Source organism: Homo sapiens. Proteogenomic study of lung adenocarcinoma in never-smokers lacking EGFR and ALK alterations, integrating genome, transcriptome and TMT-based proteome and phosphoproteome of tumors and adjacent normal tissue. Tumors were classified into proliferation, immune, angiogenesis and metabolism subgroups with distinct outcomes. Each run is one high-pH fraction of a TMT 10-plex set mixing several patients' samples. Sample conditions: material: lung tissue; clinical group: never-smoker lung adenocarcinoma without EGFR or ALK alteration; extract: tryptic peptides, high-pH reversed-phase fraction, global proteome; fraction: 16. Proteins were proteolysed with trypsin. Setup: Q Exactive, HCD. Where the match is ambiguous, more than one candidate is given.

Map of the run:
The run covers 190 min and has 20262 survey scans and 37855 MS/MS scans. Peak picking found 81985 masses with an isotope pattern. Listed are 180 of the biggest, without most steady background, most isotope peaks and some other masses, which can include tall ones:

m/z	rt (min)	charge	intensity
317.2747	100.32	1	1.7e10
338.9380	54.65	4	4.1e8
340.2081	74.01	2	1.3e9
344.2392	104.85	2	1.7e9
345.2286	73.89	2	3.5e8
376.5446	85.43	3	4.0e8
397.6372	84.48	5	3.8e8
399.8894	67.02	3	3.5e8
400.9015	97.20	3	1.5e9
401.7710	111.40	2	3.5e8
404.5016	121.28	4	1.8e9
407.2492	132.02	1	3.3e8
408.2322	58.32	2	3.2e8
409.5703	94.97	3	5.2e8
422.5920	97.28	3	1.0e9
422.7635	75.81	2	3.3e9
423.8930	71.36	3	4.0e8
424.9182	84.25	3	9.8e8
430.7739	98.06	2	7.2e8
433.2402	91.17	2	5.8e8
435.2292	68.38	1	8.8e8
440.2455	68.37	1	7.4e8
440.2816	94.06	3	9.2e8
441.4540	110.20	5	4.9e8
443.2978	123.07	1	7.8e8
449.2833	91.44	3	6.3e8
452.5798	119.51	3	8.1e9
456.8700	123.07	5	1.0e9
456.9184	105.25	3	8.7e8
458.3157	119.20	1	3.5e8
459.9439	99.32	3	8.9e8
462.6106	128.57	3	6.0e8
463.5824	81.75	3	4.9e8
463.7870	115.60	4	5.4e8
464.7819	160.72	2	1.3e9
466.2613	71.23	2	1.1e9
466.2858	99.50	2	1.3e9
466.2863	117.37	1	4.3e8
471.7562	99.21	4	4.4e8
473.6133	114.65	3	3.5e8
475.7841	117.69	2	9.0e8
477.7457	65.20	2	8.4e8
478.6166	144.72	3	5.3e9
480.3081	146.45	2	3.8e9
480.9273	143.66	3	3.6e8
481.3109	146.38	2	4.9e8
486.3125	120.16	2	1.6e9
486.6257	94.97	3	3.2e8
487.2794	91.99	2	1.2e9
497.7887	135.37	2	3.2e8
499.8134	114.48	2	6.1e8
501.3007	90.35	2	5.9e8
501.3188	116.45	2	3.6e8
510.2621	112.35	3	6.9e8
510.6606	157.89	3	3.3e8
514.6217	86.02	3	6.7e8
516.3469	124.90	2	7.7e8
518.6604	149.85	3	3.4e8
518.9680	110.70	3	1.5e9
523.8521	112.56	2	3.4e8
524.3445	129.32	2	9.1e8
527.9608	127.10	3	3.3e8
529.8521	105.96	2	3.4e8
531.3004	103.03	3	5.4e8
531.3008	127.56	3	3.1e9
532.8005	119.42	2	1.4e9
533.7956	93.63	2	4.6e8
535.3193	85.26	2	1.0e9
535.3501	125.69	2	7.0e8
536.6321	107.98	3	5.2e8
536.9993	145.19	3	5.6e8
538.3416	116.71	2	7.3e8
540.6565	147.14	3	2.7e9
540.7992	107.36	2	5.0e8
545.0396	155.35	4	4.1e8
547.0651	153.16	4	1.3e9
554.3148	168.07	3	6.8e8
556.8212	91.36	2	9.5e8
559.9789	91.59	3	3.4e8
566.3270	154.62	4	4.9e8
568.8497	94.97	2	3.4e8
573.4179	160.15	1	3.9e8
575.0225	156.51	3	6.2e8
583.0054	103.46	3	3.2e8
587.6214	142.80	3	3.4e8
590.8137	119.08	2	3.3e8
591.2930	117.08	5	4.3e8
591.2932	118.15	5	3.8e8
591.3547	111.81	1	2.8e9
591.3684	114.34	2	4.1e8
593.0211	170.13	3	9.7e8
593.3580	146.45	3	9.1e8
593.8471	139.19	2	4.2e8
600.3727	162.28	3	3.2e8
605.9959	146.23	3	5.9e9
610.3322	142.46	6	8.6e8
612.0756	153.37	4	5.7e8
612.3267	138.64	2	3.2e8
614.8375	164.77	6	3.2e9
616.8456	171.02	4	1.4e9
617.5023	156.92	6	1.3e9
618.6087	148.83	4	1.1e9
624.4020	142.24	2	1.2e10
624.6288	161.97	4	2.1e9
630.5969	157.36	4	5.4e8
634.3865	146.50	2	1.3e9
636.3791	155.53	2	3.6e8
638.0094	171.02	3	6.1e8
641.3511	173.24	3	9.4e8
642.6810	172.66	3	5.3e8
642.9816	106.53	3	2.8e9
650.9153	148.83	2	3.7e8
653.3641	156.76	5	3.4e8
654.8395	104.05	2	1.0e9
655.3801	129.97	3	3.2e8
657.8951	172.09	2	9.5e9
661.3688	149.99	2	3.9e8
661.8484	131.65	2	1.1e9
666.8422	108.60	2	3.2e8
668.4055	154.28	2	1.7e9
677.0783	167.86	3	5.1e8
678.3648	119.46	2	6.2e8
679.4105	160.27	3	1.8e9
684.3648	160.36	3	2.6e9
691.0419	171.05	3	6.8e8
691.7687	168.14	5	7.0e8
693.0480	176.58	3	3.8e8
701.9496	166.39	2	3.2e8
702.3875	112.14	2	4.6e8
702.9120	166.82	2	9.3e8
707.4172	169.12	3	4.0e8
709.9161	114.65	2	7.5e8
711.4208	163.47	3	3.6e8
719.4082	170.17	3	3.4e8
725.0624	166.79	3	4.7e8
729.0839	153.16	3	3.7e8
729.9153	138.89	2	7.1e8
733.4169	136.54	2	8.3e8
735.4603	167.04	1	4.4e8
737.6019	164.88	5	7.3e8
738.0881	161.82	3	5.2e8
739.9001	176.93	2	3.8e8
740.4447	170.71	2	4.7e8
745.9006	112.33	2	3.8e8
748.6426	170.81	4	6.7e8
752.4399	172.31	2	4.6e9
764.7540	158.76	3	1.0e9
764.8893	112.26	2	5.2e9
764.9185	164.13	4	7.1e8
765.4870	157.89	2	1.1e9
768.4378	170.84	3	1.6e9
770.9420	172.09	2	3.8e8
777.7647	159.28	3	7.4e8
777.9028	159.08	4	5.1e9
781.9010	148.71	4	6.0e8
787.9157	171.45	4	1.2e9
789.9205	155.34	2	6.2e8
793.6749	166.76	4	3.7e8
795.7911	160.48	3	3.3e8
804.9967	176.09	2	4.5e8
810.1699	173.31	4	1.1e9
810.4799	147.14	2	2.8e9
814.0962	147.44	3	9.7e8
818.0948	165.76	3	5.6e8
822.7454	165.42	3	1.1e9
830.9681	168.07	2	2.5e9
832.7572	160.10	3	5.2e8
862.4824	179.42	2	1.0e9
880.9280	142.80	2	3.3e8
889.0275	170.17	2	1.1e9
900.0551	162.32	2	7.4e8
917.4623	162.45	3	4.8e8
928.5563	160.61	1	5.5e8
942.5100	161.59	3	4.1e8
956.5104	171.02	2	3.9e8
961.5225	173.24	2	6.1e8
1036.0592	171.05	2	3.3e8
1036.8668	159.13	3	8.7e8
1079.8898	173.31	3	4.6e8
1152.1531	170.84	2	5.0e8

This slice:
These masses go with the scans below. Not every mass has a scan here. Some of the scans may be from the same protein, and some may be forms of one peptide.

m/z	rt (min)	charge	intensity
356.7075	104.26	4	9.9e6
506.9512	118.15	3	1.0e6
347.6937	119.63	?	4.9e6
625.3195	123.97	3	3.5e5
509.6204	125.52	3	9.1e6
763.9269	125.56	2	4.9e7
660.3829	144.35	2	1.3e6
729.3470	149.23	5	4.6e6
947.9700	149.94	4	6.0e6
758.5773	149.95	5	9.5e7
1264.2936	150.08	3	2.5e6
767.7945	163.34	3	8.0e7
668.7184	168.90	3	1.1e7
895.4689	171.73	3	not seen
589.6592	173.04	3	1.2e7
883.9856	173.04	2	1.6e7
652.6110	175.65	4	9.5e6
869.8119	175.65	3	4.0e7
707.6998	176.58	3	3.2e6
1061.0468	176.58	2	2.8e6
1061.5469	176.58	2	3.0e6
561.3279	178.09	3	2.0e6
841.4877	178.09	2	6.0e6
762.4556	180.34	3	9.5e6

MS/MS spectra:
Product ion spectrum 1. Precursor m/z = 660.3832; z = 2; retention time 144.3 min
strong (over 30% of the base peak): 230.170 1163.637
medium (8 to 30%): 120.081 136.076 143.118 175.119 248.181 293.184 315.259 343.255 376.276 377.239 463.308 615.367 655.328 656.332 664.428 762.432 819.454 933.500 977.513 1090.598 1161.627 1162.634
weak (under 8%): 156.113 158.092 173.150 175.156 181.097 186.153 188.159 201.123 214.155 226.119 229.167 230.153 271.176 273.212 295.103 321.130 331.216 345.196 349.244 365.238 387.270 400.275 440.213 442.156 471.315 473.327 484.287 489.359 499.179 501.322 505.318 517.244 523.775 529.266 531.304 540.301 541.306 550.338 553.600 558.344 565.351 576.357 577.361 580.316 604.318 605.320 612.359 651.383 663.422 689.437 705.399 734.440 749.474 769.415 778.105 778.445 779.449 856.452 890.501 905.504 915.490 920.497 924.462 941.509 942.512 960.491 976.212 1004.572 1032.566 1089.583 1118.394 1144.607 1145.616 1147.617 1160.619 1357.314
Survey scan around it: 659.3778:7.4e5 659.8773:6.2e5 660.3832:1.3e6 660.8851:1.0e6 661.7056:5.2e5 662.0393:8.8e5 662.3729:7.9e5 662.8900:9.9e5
Possible peptides:
#1 [TMT6plex]-LGTGGFGNVIR (99%)
Assignments:
ion	m/z
y1	175.119
y3	387.270
y6	705.399
y9	920.497
y10	977.513
b1	343.255
b2	400.275
b3	501.322
b4	558.344
b5	615.367
b6	762.432
b7	819.454
b8	933.500
b9	1032.566
y1-NH3	158.092
y2-NH3	271.176
y4-NH3	484.287
y5-NH3	541.306
y10-NH3	960.491
b8-H2O	915.490
a1	315.259
a3	473.327
a6	734.440
a8	905.504
a9	1004.572
precursor-H2O^2	651.383
Imm-F	120.081
cleaved tag	230.170

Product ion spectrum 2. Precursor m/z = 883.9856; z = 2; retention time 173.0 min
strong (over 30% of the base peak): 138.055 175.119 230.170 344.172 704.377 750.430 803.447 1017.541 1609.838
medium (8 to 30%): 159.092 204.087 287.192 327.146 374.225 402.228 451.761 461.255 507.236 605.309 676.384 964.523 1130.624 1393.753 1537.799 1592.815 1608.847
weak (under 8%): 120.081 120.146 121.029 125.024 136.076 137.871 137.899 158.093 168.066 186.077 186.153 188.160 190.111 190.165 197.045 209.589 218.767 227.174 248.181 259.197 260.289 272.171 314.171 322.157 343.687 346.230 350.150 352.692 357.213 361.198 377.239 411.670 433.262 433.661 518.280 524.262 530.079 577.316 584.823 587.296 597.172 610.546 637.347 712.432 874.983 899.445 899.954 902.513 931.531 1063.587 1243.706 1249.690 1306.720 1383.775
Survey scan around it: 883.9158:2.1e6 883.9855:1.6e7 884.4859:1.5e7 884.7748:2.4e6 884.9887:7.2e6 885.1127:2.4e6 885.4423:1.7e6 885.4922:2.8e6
Possible peptides:
#1 [TMT6plex]-GSSGSVVVDLLYWR (99%)
Assignments:
ion	m/z
y1	175.119
y2	361.198
y3	524.262
y4	637.347
y5	750.430
y7	964.523
y8	1063.587
y10	1249.690
y11	1306.720
y12	1393.753
b1	287.192
b2	374.225
b3	461.255
b4	518.280
b5	605.309
b6	704.377
b7	803.447
b8	902.513
b9	1017.541
b10	1130.624
b11	1243.706
y1-NH3	158.093
y2-NH3	344.172
y3-NH3	507.236
b5-H2O	587.296
a1	259.197
a2	346.230
a3	433.262
a5	577.316
a6	676.384
precursor-H2O^2	874.983
int. LL	227.174
int. VVD	314.171
int. YW-CO	322.157
int. YW	350.150
Imm-Y	136.076
Imm-W	159.092
cleaved tag	230.170

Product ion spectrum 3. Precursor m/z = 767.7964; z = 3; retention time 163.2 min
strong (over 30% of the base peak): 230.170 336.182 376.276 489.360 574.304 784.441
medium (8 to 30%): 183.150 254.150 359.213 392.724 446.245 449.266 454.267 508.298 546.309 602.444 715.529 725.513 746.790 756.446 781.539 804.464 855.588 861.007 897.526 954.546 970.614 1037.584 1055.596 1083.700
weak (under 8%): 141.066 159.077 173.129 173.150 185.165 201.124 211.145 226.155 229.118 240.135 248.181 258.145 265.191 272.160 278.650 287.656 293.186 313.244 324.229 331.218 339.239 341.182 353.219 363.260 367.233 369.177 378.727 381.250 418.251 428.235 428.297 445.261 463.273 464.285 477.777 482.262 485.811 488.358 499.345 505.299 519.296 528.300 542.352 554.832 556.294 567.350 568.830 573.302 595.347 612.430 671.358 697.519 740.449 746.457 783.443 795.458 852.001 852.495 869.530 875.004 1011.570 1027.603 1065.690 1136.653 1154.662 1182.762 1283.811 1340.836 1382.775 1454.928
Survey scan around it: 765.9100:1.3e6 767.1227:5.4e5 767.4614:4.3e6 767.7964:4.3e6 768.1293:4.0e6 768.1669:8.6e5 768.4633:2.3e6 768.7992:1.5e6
Possible peptides:
#1 [TMT6plex]-ESQPLLGTVIDGM[Oxidation]LLLK[TMT6plex] (90%)
Assignments:
ion	m/z
y1	376.276
y2	489.360
y3	602.444
y4	715.529
b1	359.213
b2	446.245
b3	574.304
b4	671.358
b5	784.441
b6	897.526
b7	954.546
b8	1055.596
b9	1154.662
b11	1382.775
y4-H2O	697.519
y6-CH4SO	855.588
y7-CH4SO	970.614
y8-CH4SO	1083.700
y9-CH4SO	1182.762
y10-CH4SO	1283.811
y11-CH4SO	1340.836
b2-H2O	428.235
b3-H2O	556.294
b8-H2O	1037.584
b9-H2O	1136.653
a1	331.218
a2	418.251
a3	546.309
a5	756.446
a6	869.530
a8	1027.603
precursor-CH4SO^3	746.457
int. GT-H2O	141.066
int. GT	159.077
int. TV-CO	173.129
int. PL-CO	183.150
int. TV	201.124
int. PL	211.145
int. ID	229.118
int. GTV-H2O	240.135
int. LGT-H2O	254.150
int. GTV	258.145
int. LGT	272.160
int. PLL	324.229
int. PLLG	381.250
cleaved tag	230.170
precursor-CH4SO^3+i	746.790

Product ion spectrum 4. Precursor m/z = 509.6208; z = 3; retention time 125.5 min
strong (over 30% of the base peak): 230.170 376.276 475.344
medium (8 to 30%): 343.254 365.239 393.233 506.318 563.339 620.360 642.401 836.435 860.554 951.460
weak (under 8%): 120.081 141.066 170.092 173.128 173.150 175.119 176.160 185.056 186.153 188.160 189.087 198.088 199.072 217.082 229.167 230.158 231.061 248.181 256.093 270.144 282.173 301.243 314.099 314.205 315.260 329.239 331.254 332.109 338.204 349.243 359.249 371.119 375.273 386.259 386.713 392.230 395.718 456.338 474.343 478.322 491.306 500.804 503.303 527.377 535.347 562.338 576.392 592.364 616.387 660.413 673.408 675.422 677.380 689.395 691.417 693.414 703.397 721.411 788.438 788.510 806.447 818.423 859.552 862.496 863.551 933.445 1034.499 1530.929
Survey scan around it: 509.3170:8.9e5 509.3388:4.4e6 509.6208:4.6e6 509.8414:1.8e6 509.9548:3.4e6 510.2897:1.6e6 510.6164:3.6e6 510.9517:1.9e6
Possible peptides:
#1 [TMT6plex]-YLGGTDDTVK[TMT6plex] (99%)
Assignments:
ion	m/z
y1	376.276
y2	475.344
y3	576.392
y4	691.417
y5	806.447
b1	393.233
b2	506.318
b3	563.339
b4	620.360
b5	721.411
b6	836.435
b7	951.460
y1-NH3	359.249
y4-H2O	673.408
y5-H2O	788.438
b5-H2O	703.397
b6-H2O	818.423
b7-H2O	933.445
b8-H2O	1034.499
a1	365.239
a2	478.322
a3	535.347
a4	592.364
a5	693.414
int. TD-CO	189.087
int. TD-H2O	199.072
int. TD	217.082
int. DD	231.061
int. TDD-H2O	314.099
int. TDD	332.109
cleaved tag	230.170

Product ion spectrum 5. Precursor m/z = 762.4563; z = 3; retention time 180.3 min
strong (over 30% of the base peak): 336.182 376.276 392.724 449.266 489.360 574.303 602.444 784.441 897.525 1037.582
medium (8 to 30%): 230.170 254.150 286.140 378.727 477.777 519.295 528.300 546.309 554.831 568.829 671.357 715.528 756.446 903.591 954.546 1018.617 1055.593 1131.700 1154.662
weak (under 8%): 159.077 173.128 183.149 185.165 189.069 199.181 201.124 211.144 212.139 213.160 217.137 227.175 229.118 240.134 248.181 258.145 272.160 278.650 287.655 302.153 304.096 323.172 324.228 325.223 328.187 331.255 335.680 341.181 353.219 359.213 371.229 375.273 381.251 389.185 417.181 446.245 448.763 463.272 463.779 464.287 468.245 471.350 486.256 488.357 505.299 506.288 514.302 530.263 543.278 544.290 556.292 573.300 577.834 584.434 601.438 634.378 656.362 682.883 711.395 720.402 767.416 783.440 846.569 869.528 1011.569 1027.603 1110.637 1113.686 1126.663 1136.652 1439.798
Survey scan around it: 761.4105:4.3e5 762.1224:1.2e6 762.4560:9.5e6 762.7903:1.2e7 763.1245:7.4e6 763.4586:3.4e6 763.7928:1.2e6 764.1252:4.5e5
Against scan 3, this peptide measures about 16.02 Da lighter. The peaks in common include that scan's b6, b7, b8, b9, y1, y2, y3 and y4.
Possible peptides:
#1 [TMT6plex]-ESQPLLGTVIDGMLLLK[TMT6plex] (99%)
Assignments:
ion	m/z
y1	376.276
y2	489.360
y3	602.444
y4	715.528
y5	846.569
y6	903.591
y7	1018.617
y8	1131.700
b1	359.213
b2	446.245
b3	574.303
b4	671.357
b5	784.441
b6	897.525
b7	954.546
b8	1055.593
b9	1154.662
b12	1439.798
y2-H2O	471.350
y3-H2O	584.434
y8-H2O	1113.686
b3-H2O	556.292
b5-NH3	767.416
b8-H2O	1037.582
b9-H2O	1136.652
a3	546.309
a5	756.446
a6	869.528
a8	1027.603
a9	1126.663
int. GT	159.077
int. TV-CO	173.128
int. PL-CO	183.149
int. VI-CO	185.165
int. GM	189.069
int. LL-CO	199.181
int. TV	201.124
int. PL	211.144
int. VI	213.160
int. LL	227.175
int. ID	229.118
int. GTV-H2O	240.134
int. LGT-H2O	254.150
int. GTV	258.145
int. LGT	272.160
int. IDG	286.140
int. GML	302.153
int. DGM	304.096
int. PLL	324.228
int. VID	328.187
int. LGTV	371.229
int. PLLG	381.251
int. IDGM	417.181
cleaved tag	230.170

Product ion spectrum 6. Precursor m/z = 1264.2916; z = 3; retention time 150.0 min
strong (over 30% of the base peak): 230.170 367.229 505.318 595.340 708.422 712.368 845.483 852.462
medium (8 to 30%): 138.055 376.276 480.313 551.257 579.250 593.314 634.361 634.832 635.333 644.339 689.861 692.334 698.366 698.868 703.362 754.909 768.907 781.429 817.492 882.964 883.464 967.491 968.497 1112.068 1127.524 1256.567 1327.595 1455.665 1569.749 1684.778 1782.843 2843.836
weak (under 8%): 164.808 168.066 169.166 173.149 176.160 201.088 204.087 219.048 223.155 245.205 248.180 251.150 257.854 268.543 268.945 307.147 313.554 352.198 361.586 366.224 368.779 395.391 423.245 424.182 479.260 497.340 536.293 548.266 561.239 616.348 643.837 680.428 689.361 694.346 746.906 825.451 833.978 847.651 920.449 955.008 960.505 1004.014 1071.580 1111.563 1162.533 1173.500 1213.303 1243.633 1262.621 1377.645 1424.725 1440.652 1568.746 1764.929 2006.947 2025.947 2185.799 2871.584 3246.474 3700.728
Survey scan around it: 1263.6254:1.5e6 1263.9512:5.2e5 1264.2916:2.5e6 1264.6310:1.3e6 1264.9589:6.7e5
Possible peptides:
#1 [TMT6plex]-HIDIHPENTHILDGNAVDLQAEC[Carbamidomethyl]DAFEEK[TMT6plex] isolated at M+2 (99%)
Assignments:
ion	m/z
y1	376.276
y2	505.318
y3	634.361
y4	781.429
y5	852.462
y6	967.491
y7	1127.524
y8	1256.567
y9	1327.595
y10	1455.665
y11	1568.746
y13	1782.843
b1	367.229
b2	480.313
b3	595.340
b4	708.422
b5	845.483
b5^2	423.245
b7	1071.580
b7^2	536.293
b8^2	593.314
b9^2	643.837
b10^2	712.368
b11^2	768.907
b12^2	825.451
b13	1764.929
b13^2	882.964
b15^2	968.497
b16^2	1004.014
y3-H2O	616.348
y16-H2O	2006.947
b9-H2O^2	634.832
b10-H2O^2	703.362
b26-NH3^2	1569.749
a4	680.428
a5	817.492
int. AE	201.088
int. IH-CO	223.155
int. IH	251.150
int. THI	352.198
int. IDIH	479.260
int. PENTH	579.250
int. PENTHI	692.334
cleaved tag	230.170
b9-H2O^2+i	635.333
b9^2+i	644.339
b13^2+i	883.464

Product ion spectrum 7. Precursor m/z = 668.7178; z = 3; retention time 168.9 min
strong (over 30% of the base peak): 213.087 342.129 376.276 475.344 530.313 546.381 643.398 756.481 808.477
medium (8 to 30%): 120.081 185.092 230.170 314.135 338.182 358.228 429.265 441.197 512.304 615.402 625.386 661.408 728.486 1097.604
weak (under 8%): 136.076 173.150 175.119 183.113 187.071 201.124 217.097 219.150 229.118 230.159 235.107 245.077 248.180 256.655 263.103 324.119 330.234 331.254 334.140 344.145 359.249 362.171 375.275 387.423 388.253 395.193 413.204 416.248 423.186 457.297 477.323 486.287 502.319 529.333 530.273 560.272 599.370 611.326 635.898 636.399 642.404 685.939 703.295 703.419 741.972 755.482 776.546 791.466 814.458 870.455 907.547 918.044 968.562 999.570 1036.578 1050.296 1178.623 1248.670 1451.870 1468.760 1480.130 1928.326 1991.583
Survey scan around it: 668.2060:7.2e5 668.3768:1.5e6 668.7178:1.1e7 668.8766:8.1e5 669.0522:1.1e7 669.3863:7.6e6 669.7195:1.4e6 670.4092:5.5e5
Possible peptides:
#1 [TMT6plex]-QATLIPDEVFDAVK[TMT6plex] (99%)
Assignments:
ion	m/z
y1	376.276
y2	475.344
y3	546.381
y4	661.408
y5	808.477
y6	907.547
y7	1036.578
y9	1248.670
b1	358.228
b2	429.265
b3	530.313
b4	643.398
b5	756.481
b7	968.562
b8	1097.604
y1-NH3	359.249
b3-H2O	512.304
b4-H2O	625.386
a1	330.234
a3	502.319
a4	615.402
a5	728.486
int. PD-CO	185.092
int. DA	187.071
int. EV-CO	201.124
int. PD	213.087
int. EV	229.118
int. FD-CO	235.107
int. DE	245.077
int. FD	263.103
int. PDE-H2O	324.119
int. FDA	334.140
int. PDE	342.129
int. DEV	344.145
int. VFD	362.171
int. PDEV	441.197
int. PDEVFD	703.295
Imm-F	120.081
cleaved tag	230.170

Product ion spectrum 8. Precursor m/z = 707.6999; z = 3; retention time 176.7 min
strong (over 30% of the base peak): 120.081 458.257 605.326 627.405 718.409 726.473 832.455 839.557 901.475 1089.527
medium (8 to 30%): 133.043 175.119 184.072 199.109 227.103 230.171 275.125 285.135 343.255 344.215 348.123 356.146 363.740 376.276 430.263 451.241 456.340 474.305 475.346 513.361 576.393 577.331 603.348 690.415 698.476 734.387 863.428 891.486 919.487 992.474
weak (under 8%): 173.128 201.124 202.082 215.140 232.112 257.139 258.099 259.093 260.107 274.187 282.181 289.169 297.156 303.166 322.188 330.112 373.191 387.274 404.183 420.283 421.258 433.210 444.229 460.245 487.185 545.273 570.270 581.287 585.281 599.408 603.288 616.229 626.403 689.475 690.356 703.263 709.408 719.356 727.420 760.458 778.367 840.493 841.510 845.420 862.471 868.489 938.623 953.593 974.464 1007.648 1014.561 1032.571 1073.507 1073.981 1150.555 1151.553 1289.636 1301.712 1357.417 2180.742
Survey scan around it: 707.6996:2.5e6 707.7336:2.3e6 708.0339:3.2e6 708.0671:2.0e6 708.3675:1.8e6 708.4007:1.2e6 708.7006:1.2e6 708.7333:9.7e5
Possible peptides:
#1 [TMT6plex]-NNFLNSLPEEMESLVR (99%)
Assignments:
ion	m/z
y1	175.119
y2	274.187
y3	387.274
y4	474.305
y5	603.348
y6	734.387
y7	863.428
y8	992.474
y9	1089.527
y9^2	545.273
y11	1289.636
b1	344.215
b2	458.257
b3	605.326
b4	718.409
b5	832.455
b6	919.487
b7	1032.571
y7-H2O	845.420
y8-H2O	974.464
b6-H2O	901.475
b7-H2O	1014.561
a2	430.263
a3	577.331
a4	690.415
a6	891.486
int. SL-CO	173.128
int. NS-H2O	184.072
int. PE-CO	199.109
int. SL	201.124
int. NS	202.082
int. PE	227.103
int. EE	259.093
int. MES-H2O	330.112
int. MES	348.123
int. PEE	356.146
int. PEEM	487.185
int. PEEME	616.229
int. PEEMES	703.263
Imm-F	120.081
cleaved tag	230.171

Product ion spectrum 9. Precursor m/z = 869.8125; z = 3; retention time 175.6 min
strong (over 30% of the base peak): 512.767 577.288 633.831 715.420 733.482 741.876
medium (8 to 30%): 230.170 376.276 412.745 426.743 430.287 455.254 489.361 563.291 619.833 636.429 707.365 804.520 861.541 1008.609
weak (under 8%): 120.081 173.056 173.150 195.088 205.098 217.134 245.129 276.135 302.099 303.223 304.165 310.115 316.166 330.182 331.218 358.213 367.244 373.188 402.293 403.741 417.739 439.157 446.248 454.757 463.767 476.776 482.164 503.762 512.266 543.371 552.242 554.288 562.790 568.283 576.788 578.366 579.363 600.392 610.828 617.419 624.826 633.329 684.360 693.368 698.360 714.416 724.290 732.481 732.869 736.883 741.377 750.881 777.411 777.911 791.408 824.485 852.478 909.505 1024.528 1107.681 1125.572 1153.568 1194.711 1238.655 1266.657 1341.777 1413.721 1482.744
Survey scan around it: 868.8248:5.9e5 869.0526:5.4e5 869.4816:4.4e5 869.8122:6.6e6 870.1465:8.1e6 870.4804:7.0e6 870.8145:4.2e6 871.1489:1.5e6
Possible peptides:
#1 [TMT6plex]-TVIGDHGDELFSVFGAPFLK[TMT6plex] (99%)
Assignments:
ion	m/z
y1	376.276
y2	489.361
y3	636.429
y4	733.482
y4^2	367.244
y5	804.520
y6	861.541
y7	1008.609
y8	1107.681
y9	1194.711
y10	1341.777
b1	331.218
b2	430.287
b3	543.371
b4	600.392
b5	715.420
b6	852.478
b6^2	426.743
b7	909.505
b7^2	455.254
b8	1024.528
b8^2	512.767
b9	1153.568
b9^2	577.288
b10	1266.657
b10^2	633.831
b11	1413.721
b11^2	707.365
b12^2	750.881
b6-H2O^2	417.739
b7-H2O^2	446.248
b8-H2O^2	503.762
b9-H2O^2	568.283
b10-H2O^2	624.826
b11-H2O^2	698.360
b12-H2O	1482.744
b12-H2O^2	741.876
b13-H2O^2	791.408
a1	303.223
a2	402.293
a6	824.485
a9	1125.572
a10	1238.655
int. GD	173.056
int. HG	195.088
int. FG	205.098
int. PF-CO	217.134
int. PF	245.129
int. FGA	276.135
int. GDE	302.099
int. VFG	304.165
int. GDH	310.115
int. APF	316.166
int. PFL	358.213
int. FGAP	373.188
int. HGDE	439.157
Imm-F	120.081
cleaved tag	230.170

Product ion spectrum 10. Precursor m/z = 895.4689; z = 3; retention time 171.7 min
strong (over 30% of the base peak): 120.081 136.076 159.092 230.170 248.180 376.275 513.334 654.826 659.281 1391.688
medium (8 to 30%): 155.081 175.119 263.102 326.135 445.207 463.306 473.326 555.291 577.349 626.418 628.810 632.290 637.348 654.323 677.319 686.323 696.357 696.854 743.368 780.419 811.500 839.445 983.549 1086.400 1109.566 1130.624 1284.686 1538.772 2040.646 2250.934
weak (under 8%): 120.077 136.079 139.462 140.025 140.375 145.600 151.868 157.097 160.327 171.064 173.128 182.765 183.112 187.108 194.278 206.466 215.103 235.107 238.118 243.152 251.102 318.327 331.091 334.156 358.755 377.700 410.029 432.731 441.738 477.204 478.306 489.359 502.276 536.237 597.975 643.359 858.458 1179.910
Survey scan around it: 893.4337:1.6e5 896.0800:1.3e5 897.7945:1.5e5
Possible peptides:
#1 [TMT6plex]-LNEGHTLDM[Oxidation]DLVFLFDNSK[TMT6plex] isolated at M+2 (99%)
Assignments:
ion	m/z
y1	376.275
y2	463.306
y3	577.349
y5	839.445
b4	643.359
b5	780.419
b8^2	555.291
b9^2	628.810
b10^2	686.323
b10-H2O^2	677.319
int. TLDM[Oxidation]	477.204
Imm-F	120.081
cleaved tag	230.170

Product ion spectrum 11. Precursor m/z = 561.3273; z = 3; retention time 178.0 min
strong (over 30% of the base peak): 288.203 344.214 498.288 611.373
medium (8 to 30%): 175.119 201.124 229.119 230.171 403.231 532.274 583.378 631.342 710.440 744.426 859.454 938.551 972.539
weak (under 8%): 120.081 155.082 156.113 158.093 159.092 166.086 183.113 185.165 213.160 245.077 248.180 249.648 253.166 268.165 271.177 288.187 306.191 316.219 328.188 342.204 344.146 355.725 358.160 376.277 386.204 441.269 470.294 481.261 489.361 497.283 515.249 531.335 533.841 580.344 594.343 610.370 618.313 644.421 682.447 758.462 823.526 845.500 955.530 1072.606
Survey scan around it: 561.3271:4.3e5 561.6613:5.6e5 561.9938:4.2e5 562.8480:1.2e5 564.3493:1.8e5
Possible peptides:
#1 [TMT6plex]-NPGLVLDIVEDLR (99%)
Assignments:
ion	m/z
y1	175.119
y2	288.203
y3	403.231
y4	532.274
y5	631.342
y6	744.426
y7	859.454
y8	972.539
b1	344.214
b2	441.269
b3	498.288
b4	611.373
b5	710.440
b6	823.526
b7	938.551
y1-NH3	158.093
y2-NH3	271.177
y3-NH3	386.204
y4-NH3	515.249
b3-NH3	481.261
b4-NH3	594.343
a1	316.219
a3	470.294
a4	583.378
a5	682.447
int. PG	155.082
int. LV-CO	185.165
int. LD-CO	201.124
int. LV	213.160
int. LD	229.119
int. ED	245.077
int. PGL	268.165
int. VLD	328.188
int. LDI	342.204
int. VED	344.146
int. EDL	358.160
cleaved tag	230.171

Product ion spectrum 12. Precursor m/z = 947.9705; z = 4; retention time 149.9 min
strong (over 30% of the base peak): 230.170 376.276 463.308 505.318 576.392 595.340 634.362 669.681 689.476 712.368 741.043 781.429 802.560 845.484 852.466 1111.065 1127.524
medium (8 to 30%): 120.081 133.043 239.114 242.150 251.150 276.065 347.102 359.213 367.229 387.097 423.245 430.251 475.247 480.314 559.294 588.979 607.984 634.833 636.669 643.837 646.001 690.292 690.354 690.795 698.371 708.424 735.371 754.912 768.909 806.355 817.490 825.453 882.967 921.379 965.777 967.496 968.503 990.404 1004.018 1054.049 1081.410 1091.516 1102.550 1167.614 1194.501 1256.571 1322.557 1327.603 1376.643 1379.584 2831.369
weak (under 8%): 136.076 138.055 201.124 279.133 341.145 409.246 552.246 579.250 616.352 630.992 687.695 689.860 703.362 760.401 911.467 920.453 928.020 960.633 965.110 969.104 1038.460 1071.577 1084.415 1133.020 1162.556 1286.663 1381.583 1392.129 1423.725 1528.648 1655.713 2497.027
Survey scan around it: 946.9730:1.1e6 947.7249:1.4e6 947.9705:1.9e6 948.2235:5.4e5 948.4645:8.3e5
Possible peptides:
#1 [TMT6plex]-HIDIHPENTHILDGNAVDLQAEC[Carbamidomethyl]DAFEEK[TMT6plex] (99%)
Assignments:
ion	m/z
y1	376.276
y2	505.318
y3	634.362
y4	781.429
y5	852.466
y6	967.496
y7	1127.524
y8	1256.571
y9	1327.603
b1	367.229
b2	480.314
b3	595.340
b4	708.424
b5	845.484
b5^2	423.245
b7	1071.577
b9	1286.663
b9^2	643.837
b10	1423.725
b10^2	712.368
b10^3	475.247
b11^2	768.909
b12^2	825.453
b13^2	882.967
b13^3	588.979
b14^3	607.984
b15^2	968.503
b15^3	646.001
b16^2	1004.018
b16^3	669.681
b18^2	1111.065
b18^3	741.043
b19^2	1167.614
y3-H2O	616.352
b9-H2O^2	634.833
b10-H2O^2	703.362
b11-NH3^2	760.401
b18-NH3^2	1102.550
a5	817.490
int. TH	239.114
int. LQ	242.150
int. IH	251.150
int. C[Carbamidomethyl]D	276.065
int. PEN	341.145
int. C[Carbamidomethyl]DA	347.102
int. PENTH	579.250
Imm-F	120.081
Imm-C(cam)	133.043
cleaved tag	230.170

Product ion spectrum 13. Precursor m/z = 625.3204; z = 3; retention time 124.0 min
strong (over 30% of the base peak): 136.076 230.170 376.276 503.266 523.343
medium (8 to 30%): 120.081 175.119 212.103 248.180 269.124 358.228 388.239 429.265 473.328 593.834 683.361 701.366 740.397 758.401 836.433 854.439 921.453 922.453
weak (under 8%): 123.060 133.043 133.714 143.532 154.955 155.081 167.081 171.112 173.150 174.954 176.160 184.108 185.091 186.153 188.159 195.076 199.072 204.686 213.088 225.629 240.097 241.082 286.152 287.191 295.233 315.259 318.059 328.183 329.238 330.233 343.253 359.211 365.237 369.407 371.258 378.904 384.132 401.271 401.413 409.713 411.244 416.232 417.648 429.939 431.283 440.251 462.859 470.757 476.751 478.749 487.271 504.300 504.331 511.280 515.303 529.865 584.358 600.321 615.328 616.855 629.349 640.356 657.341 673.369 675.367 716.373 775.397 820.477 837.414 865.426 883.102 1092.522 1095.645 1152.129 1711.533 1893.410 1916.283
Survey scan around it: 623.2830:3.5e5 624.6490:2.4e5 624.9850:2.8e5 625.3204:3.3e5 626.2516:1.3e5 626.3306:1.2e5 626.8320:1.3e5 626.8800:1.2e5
Possible peptides:
#1 [TMT6plex]-GTDPTYGPNGC[Carbamidomethyl]FK[TMT6plex] isolated at M+2 (99%)
Assignments:
ion	m/z
y1	376.276
y2	523.343
y4	740.397
y5	854.439
b1	287.191
b2	388.239
b3	503.266
b4	600.321
b5	701.366
b7	921.453
y5-NH3	837.414
a5	673.369
int. GP	155.081
int. PN-CO	184.108
int. DP-CO	185.091
int. PN	212.103
int. DP	213.088
int. GPN	269.124
Imm-F	120.081
Imm-C(cam)	133.043
Imm-Y	136.076
cleaved tag	230.170
b7+i	922.453

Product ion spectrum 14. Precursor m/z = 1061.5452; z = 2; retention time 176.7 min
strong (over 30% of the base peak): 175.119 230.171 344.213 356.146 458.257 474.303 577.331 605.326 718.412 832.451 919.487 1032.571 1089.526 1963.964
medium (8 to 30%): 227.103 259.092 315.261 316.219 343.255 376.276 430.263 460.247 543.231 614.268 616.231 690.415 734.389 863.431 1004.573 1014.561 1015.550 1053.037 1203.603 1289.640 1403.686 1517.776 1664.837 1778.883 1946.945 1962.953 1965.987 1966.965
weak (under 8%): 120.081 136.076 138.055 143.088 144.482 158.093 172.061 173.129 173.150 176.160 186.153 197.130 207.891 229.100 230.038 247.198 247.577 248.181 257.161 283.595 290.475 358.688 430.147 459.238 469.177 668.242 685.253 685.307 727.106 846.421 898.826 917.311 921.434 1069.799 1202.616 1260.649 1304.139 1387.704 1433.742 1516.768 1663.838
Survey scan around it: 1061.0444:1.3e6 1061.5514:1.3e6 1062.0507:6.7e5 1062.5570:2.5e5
Possible peptides:
#1 [TMT6plex]-NNFLNSLPEEMESLVR isolated at M+1 (99%)
Assignments:
ion	m/z
y1	175.119
y4	474.303
y6	734.389
y7	863.431
y9	1089.526
y10	1202.616
y11	1289.640
y12	1403.686
y13	1516.768
y14	1663.838
b1	344.213
b2	458.257
b3	605.326
b4	718.412
b5	832.451
b6	919.487
b7	1032.571
b10	1387.704
y1-NH3	158.093
y2-NH3	257.161
b7-H2O	1014.561
b7-NH3	1015.550
a1	316.219
a2	430.263
a3	577.331
a4	690.415
a7	1004.573
int. PE	227.103
int. EE	259.092
int. PEE	356.146
int. PEEME	616.231
Imm-F	120.081
cleaved tag	230.171
y13+i	1517.776
y14+i	1664.837

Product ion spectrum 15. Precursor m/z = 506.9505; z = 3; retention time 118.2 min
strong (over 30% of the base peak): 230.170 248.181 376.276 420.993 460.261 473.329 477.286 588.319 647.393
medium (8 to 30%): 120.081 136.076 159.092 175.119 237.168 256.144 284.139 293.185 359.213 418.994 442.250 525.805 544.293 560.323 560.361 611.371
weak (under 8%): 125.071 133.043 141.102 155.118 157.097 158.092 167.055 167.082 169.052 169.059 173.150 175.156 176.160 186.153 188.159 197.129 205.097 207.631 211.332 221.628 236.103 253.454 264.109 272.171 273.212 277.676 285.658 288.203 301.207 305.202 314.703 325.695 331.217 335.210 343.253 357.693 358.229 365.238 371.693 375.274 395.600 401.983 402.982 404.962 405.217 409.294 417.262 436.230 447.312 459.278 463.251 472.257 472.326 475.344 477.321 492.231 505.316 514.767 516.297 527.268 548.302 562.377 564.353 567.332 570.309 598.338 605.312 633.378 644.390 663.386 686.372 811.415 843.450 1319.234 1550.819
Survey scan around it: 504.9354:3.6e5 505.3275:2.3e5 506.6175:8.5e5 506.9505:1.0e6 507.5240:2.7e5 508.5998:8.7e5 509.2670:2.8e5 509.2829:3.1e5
Possible peptides:
#1 [TMT6plex]-ETQPWSSPK[TMT6plex] isolated at M+1 (99%)
Assignments:
ion	m/z
y1	376.276
y2	473.329
y2^2	237.168
y3	560.361
y4	647.393
b1	359.213
b2	460.261
b3	588.319
y3-NH3^2	272.171
b2-H2O	442.250
b3-H2O	570.309
a1	331.217
a3	560.323
int. PW-CO	256.144
int. PW	284.139
Imm-W	159.092
cleaved tag	230.170

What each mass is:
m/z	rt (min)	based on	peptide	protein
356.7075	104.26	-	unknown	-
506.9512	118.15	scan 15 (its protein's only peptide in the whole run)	[TMT6plex]-ETQPWSSPK[TMT6plex] isolated at M+1	NF1 (rests on one peptide)
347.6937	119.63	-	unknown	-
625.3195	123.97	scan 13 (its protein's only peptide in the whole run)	[TMT6plex]-GTDPTYGPNGC[Carbamidomethyl]FK[TMT6plex] isolated at M+2	IKBKB (rests on one peptide)
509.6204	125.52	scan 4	[TMT6plex]-YLGGTDDTVK[TMT6plex]	CES1
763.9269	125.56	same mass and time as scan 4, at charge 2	[TMT6plex]-YLGGTDDTVK[TMT6plex]	CES1
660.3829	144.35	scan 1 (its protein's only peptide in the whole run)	[TMT6plex]-LGTGGFGNVIR	IKBKB (rests on one peptide)
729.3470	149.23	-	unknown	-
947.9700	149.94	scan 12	[TMT6plex]-HIDIHPENTHILDGNAVDLQAEC[Carbamidomethyl]DAFEEK[TMT6plex]	GNPDA1
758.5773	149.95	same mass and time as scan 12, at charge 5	[TMT6plex]-HIDIHPENTHILDGNAVDLQAEC[Carbamidomethyl]DAFEEK[TMT6plex]	GNPDA1
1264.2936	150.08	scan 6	[TMT6plex]-HIDIHPENTHILDGNAVDLQAEC[Carbamidomethyl]DAFEEK[TMT6plex] isolated at M+2	GNPDA1
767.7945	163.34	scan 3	[TMT6plex]-ESQPLLGTVIDGM[Oxidation]LLLK[TMT6plex]	CES1
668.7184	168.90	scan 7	[TMT6plex]-QATLIPDEVFDAVK[TMT6plex]	LRRC40
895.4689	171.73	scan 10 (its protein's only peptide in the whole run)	[TMT6plex]-LNEGHTLDM[Oxidation]DLVFLFDNSK[TMT6plex] isolated at M+2	IKBKB (rests on one peptide)
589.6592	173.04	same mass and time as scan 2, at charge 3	[TMT6plex]-GSSGSVVVDLLYWR	a variant or close relative of RTN4
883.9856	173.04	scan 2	[TMT6plex]-GSSGSVVVDLLYWR	a variant or close relative of RTN4
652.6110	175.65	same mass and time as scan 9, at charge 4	[TMT6plex]-TVIGDHGDELFSVFGAPFLK[TMT6plex]	CES1
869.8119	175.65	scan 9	[TMT6plex]-TVIGDHGDELFSVFGAPFLK[TMT6plex]	CES1
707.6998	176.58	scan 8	[TMT6plex]-NNFLNSLPEEMESLVR	LRRC40
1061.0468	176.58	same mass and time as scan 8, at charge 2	[TMT6plex]-NNFLNSLPEEMESLVR	LRRC40
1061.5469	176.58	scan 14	[TMT6plex]-NNFLNSLPEEMESLVR isolated at M+1	LRRC40
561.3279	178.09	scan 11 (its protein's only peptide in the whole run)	[TMT6plex]-NPGLVLDIVEDLR	DHPS (rests on one peptide)
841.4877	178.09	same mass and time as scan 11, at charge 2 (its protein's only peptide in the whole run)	[TMT6plex]-NPGLVLDIVEDLR	DHPS (rests on one peptide)
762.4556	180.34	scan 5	[TMT6plex]-ESQPLLGTVIDGMLLLK[TMT6plex]	CES1

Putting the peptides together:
- Scans 1, 10 and 13: 3 peptides of Inhibitor of nuclear factor kappa-B kinase subunit beta (IKBKB, O14920). These scans cover residues 21-31, 289-301 and 376-394 of its 756 residues.
- Scans 3, 4, 5 and 9: 3 peptides of Liver carboxylesterase 1 (CES1, P23141). These scans cover residues 314-330, 403-412 and 463-482 of its 567 residues.
- Scans 7, 8 and 14: 2 peptides of Leucine-rich repeat-containing protein 40 (LRRC40, Q9H9A6). These scans cover residues 410-423 and 481-496 of its 602 residues.